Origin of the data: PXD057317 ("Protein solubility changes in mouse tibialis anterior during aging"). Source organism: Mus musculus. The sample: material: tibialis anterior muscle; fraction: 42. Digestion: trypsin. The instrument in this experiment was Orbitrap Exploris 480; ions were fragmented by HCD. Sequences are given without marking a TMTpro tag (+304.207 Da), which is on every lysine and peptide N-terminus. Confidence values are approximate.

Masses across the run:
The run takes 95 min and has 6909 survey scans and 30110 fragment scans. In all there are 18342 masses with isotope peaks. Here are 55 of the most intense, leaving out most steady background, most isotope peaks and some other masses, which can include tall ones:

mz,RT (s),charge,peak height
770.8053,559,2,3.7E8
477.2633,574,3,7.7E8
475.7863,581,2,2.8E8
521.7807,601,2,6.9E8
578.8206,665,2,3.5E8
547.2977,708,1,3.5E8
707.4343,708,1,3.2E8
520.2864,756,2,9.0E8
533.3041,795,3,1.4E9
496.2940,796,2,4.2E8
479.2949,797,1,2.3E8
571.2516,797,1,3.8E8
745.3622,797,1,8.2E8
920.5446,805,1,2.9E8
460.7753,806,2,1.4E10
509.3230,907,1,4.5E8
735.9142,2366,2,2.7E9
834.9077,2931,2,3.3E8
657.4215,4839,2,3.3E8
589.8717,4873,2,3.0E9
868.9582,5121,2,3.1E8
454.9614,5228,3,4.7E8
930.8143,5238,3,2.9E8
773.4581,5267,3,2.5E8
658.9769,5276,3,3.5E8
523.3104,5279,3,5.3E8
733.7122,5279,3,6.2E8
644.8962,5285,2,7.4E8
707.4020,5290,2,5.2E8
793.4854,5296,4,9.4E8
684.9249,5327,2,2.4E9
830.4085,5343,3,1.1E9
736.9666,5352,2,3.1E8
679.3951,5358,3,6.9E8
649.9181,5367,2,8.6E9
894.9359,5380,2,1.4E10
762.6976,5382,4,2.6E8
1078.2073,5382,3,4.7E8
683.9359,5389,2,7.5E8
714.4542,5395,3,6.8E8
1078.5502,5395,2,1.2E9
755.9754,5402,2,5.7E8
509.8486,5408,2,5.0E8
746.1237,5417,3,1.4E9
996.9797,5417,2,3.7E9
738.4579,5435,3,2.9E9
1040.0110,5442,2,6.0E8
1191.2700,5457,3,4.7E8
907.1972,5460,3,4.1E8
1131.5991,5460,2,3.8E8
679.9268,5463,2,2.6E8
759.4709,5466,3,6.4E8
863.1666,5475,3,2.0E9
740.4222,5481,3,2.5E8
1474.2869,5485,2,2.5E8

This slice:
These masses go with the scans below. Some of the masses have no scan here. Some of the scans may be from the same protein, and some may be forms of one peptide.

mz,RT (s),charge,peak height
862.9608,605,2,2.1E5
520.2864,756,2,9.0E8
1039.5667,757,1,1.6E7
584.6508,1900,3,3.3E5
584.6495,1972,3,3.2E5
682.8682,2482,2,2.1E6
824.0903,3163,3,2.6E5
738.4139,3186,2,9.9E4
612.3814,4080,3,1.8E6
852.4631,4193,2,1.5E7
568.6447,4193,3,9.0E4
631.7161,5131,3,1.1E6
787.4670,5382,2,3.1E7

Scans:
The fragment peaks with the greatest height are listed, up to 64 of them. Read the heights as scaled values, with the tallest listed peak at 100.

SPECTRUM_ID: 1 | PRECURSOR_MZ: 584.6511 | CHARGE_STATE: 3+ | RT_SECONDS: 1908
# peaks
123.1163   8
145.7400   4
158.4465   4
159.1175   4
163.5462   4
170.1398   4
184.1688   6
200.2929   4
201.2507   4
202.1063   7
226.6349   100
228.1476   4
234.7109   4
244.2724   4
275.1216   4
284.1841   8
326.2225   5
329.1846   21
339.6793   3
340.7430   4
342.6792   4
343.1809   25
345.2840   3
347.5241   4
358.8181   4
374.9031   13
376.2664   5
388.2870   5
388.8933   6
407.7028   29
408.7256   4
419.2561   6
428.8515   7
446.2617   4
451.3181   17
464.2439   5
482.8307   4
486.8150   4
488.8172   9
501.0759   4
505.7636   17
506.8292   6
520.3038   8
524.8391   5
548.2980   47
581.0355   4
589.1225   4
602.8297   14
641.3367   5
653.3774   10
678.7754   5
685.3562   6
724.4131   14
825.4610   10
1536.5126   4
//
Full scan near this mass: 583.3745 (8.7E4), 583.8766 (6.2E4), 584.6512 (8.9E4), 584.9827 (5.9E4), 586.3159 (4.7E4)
Best match: NEHELTASDK
Match probability: 0.99
From: Titin (Ttn, A2ASS6)
Interpreted peaks: 343.1809 b3 2+; 407.7028 b4 2+; 419.2561 b1; 451.3181 y1; 464.2439 b5 2+; 505.7636 b6-H2O 2+; 520.3038 a2; 548.2980 b2; 602.8297 y8 2+; 653.3774 y3; 685.3562 b3; 724.4131 y4; 825.4610 y5

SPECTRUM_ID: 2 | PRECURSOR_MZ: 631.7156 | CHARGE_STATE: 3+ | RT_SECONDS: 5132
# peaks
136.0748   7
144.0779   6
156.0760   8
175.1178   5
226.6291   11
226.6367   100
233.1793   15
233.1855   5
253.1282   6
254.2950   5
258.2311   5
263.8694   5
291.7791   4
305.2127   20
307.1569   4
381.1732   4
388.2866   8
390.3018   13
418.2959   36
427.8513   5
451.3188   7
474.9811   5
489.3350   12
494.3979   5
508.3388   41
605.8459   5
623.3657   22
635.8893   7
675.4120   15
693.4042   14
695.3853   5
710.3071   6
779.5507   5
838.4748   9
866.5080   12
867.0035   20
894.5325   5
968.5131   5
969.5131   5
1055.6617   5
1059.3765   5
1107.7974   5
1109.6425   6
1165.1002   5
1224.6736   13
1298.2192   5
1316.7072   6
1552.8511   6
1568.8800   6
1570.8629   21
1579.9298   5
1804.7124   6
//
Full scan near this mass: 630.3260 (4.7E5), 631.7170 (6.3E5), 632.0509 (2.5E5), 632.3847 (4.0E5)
Best match: IAWYKDGK
Match probability: 0.99
From: Titin (Ttn, A2ASS6)
Interpreted peaks: 136.0748 imm Y; 305.2127 cleaved tag; 390.3018 a1; 418.2959 b1; 451.3188 y1; 489.3350 b2; 508.3388 y2; 623.3657 y3; 635.8893 b5 2+; 675.4120 b3; 693.4042 b6 2+; 838.4748 b4; 1055.6617 y4

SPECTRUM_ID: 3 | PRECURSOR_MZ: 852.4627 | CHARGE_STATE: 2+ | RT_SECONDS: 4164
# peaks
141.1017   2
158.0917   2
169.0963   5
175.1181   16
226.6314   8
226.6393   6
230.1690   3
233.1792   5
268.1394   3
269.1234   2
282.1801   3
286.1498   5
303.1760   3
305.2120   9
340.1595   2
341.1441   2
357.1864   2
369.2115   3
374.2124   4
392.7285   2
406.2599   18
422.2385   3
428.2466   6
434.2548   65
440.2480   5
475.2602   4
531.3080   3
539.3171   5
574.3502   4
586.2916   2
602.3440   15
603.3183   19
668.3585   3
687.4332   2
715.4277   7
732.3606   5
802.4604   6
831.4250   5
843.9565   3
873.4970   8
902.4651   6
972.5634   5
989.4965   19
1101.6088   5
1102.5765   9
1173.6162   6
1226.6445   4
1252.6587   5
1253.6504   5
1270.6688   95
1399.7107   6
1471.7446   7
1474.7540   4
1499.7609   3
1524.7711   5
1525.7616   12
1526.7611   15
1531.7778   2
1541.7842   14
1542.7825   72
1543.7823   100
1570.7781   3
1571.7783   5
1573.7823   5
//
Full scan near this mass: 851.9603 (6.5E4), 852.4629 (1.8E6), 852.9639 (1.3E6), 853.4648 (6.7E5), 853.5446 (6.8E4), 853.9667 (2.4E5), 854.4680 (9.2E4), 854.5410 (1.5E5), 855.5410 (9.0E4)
Best match: EPAISAVEQTAQR
Match probability: 0.99
From: Titin (Ttn, A2ASS6)
Interpreted peaks: 141.1017 int PA-CO; 158.0917 y1-NH3; 169.0963 int PA; 175.1181 y1; 282.1801 int PAI; 286.1498 y2-NH3; 303.1760 y2; 305.2120 cleaved tag; 357.1864 y3-NH3; 369.2115 int PAIS; 374.2124 y3; 406.2599 a1; 434.2548 b1; 440.2480 int PAISA; 475.2602 y4; 531.3080 b2; 539.3171 int PAISAV; 574.3502 a3; 586.2916 y5-NH3; 602.3440 b3; 603.3183 y5; 687.4332 a4; 715.4277 b4; 732.3606 y6; 802.4604 b5; 831.4250 y7; 843.9565 p-NH3 2+; 873.4970 b6; 902.4651 y8; 972.5634 b7; 989.4965 y9; 1101.6088 b8; 1102.5765 y10; 1173.6162 y11; 1252.6587 y12-H2O; 1253.6504 y12-NH3; 1270.6688 y12

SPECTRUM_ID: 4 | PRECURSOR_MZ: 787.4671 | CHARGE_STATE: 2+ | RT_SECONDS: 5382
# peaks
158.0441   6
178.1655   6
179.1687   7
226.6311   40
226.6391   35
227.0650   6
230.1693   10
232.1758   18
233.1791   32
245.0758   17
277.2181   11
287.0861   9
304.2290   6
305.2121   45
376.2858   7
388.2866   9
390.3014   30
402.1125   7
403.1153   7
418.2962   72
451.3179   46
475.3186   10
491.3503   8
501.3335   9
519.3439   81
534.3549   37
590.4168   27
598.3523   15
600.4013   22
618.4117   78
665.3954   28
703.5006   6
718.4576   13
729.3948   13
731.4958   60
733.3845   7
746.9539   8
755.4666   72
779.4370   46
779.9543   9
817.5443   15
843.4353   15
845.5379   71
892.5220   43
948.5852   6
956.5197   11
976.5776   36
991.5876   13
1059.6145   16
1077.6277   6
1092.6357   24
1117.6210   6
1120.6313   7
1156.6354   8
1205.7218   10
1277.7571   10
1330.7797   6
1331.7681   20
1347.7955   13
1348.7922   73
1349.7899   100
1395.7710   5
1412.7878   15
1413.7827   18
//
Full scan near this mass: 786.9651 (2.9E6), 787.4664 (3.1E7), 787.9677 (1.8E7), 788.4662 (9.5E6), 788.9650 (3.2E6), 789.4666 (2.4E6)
Best match: LTVLNMM[+15.9949]K
Match probability: 0.99
From: Titin (Ttn, A2ASS6)
Interpreted peaks: 305.2121 cleaved tag; 390.3014 a1; 418.2962 b1; 451.3179 y1; 491.3503 a2; 501.3335 b2-H2O; 519.3439 b2; 534.3549 y2-CH4SO; 590.4168 a3; 598.3523 y2; 600.4013 b3-H2O; 618.4117 b3; 665.3954 y3-CH4SO; 703.5006 a4; 729.3948 y3; 731.4958 b4; 755.4666 p-CH4SO 2+; 779.4370 y4-CH4SO; 817.5443 a5; 843.4353 y4; 845.5379 b5; 892.5220 y5-CH4SO; 948.5852 a6; 956.5197 y5; 976.5776 b6; 991.5876 y6-CH4SO; 1059.6145 b7-CH4SO; 1092.6357 y7-CH4SO; 1156.6354 y7

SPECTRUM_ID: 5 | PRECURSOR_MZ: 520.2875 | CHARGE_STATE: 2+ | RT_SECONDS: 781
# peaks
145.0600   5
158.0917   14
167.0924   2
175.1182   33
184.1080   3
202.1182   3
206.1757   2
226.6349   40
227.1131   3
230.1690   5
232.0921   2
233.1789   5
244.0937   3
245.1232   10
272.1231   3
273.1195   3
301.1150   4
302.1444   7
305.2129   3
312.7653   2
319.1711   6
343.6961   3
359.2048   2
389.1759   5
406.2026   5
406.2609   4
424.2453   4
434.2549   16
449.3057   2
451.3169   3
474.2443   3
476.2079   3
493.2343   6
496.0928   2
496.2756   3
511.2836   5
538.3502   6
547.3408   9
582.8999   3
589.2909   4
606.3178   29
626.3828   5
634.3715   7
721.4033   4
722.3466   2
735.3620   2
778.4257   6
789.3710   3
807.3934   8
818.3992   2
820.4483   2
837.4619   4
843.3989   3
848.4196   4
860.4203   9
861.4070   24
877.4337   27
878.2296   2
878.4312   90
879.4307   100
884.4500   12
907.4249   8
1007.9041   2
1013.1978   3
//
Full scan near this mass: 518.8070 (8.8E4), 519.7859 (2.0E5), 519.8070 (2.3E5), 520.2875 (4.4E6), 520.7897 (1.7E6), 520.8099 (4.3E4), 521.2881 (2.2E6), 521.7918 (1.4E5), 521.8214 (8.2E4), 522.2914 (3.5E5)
Best match: ELSSGSR
Match probability: 0.99
From: Titin (Ttn, A2ASS6)
Interpreted peaks: 158.0917 y1-NH3; 175.1182 y1; 232.0921 int SSG; 245.1232 y2-NH3; 302.1444 y3-NH3; 305.2129 cleaved tag; 319.1711 y3; 389.1759 y4-NH3; 406.2026 y4; 406.2609 a1; 434.2549 b1; 476.2079 y5-NH3; 493.2343 y5; 511.2836 p-H2O 2+; 547.3408 b2; 589.2909 y6-NH3; 606.3178 y6; 634.3715 b3; 721.4033 b4; 778.4257 b5

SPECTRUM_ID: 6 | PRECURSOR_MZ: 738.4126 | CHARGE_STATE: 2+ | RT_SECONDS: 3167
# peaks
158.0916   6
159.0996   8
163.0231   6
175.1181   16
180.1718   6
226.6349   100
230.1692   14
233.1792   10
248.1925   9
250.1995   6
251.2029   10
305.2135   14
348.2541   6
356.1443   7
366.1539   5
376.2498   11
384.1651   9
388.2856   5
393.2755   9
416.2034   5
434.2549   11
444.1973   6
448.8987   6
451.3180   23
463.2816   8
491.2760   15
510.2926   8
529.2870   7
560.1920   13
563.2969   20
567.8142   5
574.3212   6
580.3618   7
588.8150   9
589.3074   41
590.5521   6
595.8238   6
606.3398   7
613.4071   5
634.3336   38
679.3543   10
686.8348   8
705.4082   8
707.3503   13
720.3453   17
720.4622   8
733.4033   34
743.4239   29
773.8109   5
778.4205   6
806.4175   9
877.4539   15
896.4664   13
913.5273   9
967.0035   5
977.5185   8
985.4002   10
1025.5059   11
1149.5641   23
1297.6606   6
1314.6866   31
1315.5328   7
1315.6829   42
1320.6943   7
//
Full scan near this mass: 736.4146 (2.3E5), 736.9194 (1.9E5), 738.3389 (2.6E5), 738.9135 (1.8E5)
Best match: EEAVYEK
Match probability: 0.99
From: Titin (Ttn, A2ASS6)
Interpreted peaks: 305.2135 cleaved tag; 434.2549 b1; 451.3180 y1; 563.2969 b2; 580.3618 y2; 606.3398 a3; 634.3336 b3; 705.4082 a4; 733.4033 b4; 743.4239 y3; 896.4664 b5; 913.5273 y5; 1025.5059 b6

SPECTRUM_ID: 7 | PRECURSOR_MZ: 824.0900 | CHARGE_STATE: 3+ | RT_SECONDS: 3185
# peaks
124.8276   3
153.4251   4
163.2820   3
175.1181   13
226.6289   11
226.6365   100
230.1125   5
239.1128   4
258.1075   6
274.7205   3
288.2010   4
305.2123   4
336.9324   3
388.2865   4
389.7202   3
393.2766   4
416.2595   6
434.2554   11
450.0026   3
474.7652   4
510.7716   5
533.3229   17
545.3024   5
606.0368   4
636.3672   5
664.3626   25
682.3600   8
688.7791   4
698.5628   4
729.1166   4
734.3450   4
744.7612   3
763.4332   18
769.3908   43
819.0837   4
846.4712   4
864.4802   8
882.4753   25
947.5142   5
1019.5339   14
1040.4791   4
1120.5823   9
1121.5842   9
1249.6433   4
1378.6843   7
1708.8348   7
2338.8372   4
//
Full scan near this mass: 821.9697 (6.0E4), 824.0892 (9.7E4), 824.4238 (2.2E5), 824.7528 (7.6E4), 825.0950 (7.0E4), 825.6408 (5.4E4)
Best match: EVMVTTQEQTHISHEQIR
Match probability: 0.99
From: Titin (Ttn, A2ASS6)
Interpreted peaks: 175.1181 y1; 230.1125 int TQ; 239.1128 int TH; 258.1075 int QE; 288.2010 y2; 305.2123 cleaved tag; 416.2595 y3; 434.2554 b1; 533.3229 b2; 545.3024 y4; 636.3672 a3; 664.3626 b3; 682.3600 y5; 763.4332 b4; 769.3908 y6; 846.4712 b5-H2O; 864.4802 b5; 882.4753 y7; 947.5142 b6-H2O; 1019.5339 y8; 1120.5823 y9; 1121.5842 y9 isotope

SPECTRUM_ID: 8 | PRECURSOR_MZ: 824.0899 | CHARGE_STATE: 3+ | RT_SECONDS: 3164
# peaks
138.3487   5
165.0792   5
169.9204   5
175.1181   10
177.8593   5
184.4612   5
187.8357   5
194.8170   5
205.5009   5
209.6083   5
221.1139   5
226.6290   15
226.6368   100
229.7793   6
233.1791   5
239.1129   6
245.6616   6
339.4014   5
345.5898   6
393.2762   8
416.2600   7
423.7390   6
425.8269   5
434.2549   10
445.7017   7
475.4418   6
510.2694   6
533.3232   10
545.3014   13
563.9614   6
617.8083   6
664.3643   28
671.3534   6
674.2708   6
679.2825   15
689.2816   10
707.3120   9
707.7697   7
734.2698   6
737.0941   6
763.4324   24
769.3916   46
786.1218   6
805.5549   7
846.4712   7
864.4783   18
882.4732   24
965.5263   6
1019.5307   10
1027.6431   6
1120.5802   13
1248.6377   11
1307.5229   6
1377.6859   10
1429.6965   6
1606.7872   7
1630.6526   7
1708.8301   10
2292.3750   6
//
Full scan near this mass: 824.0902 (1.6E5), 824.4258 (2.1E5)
Same precursor as scan 7 and at about the same time. Recurring here: that scan's b5, y1, y3, y4, y6, y7, y8 and y9.
Best match: EVMVTTQEQTHISHEQIR
Match probability: 0.99
From: Titin (Ttn, A2ASS6)
Interpreted peaks: 175.1181 y1; 239.1129 int TH; 416.2600 y3; 434.2549 b1; 510.2694 y8 2+; 533.3232 b2; 545.3014 y4; 664.3643 b3; 763.4324 b4; 769.3916 y6; 846.4712 b5-H2O; 864.4783 b5; 882.4732 y7; 965.5263 b6; 1019.5307 y8; 1120.5802 y9; 1248.6377 y10; 1377.6859 y11; 1606.7872 y13

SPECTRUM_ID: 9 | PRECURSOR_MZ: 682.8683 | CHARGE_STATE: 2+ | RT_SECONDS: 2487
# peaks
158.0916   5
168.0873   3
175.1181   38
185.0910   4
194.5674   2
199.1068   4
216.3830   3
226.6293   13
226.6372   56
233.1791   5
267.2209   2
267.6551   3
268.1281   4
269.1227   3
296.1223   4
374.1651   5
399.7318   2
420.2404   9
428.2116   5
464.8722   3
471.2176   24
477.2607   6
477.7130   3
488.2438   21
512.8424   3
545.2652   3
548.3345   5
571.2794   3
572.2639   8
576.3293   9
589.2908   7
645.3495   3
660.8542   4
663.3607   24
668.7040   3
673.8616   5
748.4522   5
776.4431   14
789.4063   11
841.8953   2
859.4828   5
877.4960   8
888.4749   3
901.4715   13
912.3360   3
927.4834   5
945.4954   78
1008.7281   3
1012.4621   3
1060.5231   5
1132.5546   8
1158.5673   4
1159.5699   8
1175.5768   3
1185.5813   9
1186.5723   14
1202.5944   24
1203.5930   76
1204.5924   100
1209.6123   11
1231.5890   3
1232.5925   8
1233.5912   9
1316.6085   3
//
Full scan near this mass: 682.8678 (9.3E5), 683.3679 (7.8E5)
Best match: DGVSITPSER
Match probability: 0.99
From: Titin (Ttn, A2ASS6)
Interpreted peaks: 158.0916 y1-NH3; 175.1181 y1; 185.0910 int PS; 199.1068 int TP; 374.1651 y3-NH3; 420.2404 b1; 471.2176 y4-NH3; 477.2607 b2; 488.2438 y4; 548.3345 a3; 571.2794 y5-H2O; 572.2639 y5-NH3; 576.3293 b3; 589.2908 y5; 645.3495 b4-H2O; 663.3607 b4; 673.8616 p-H2O 2+; 748.4522 a5; 776.4431 b5; 789.4063 y7; 859.4828 b6-H2O; 877.4960 b6; 888.4749 y8; 927.4834 y9-H2O; 945.4954 y9

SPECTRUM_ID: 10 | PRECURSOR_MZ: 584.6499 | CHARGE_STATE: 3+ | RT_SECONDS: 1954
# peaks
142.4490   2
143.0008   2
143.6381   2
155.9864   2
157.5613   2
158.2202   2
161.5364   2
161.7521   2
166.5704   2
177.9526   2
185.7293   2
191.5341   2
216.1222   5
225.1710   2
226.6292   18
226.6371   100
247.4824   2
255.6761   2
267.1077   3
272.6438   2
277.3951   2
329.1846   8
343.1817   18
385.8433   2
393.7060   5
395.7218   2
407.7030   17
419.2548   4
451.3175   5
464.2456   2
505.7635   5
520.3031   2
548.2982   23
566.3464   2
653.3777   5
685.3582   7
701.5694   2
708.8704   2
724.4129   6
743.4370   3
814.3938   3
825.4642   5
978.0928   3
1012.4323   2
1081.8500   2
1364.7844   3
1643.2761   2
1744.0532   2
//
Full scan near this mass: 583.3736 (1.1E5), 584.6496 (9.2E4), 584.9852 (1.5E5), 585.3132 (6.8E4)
Same precursor as scan 1. Shared peaks include scan 1's b3, b3 2+, b4 2+, b5 2+, y1, y3, y4 and y5.
Best match: NEHELTASDK
Match probability: 0.99
From: Titin (Ttn, A2ASS6)
Interpreted peaks: 343.1817 b3 2+; 407.7030 b4 2+; 419.2548 b1; 451.3175 y1; 464.2456 b5 2+; 505.7635 b6-H2O 2+; 520.3031 a2; 548.2982 b2; 566.3464 y2; 653.3777 y3; 685.3582 b3; 724.4129 y4; 814.3938 b4; 825.4642 y5

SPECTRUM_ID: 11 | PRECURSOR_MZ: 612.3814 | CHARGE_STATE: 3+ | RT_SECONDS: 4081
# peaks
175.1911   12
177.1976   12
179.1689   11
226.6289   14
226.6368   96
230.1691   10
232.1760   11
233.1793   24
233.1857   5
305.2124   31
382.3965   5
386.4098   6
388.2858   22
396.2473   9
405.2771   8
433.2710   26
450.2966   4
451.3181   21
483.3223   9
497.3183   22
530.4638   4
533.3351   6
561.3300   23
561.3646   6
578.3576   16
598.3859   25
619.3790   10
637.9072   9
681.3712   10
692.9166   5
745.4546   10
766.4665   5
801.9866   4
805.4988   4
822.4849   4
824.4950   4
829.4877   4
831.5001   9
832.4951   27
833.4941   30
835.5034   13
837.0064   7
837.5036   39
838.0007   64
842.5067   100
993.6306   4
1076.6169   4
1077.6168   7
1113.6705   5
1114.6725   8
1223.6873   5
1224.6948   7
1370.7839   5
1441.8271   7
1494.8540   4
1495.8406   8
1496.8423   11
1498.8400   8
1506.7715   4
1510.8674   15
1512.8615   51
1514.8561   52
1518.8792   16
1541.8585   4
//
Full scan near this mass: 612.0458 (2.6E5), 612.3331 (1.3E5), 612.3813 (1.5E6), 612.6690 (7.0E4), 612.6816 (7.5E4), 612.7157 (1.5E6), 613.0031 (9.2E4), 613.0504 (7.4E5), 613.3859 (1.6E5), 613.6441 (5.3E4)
Best match: QQKPFFK
Match probability: 0.99
From: Titin (Ttn, A2ASS6)
Interpreted peaks: 305.2124 cleaved tag; 405.2771 a1; 433.2710 b1; 451.3181 y1; 497.3183 b3 2+; 533.3351 a2; 561.3300 b2; 598.3859 y2; 619.3790 b5 2+; 637.9072 y5 2+; 692.9166 b6 2+; 745.4546 y3; 824.4950 y4-H2O; 842.5067 y4; 993.6306 b3

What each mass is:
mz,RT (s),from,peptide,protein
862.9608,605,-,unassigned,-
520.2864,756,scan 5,ELSSGSR,Ttn
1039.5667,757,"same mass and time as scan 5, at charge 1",ELSSGSR,Ttn
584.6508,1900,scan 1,NEHELTASDK,Ttn
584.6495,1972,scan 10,NEHELTASDK,Ttn
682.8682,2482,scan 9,DGVSITPSER,Ttn
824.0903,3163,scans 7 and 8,EVMVTTQEQTHISHEQIR,Ttn
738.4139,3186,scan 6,EEAVYEK,Ttn
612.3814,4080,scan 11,QQKPFFK,Ttn
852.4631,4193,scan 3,EPAISAVEQTAQR,Ttn
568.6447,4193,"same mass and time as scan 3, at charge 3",EPAISAVEQTAQR,Ttn
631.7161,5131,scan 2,IAWYKDGK,Ttn
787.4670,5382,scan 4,LTVLNMM[+15.9949]K,Ttn

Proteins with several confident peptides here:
- Scans 1, 2, 3, 4, 5, 6, 7, 8, 9, 10 and 11: 9 peptides of Titin (Ttn, A2ASS6). These scans cover residues 439-451, 496-513, 1324-1331, 1706-1712, 2595-2602, 6348-6357, 6910-6919, 7572-7578 and 9947-9953 of its 35213 residues.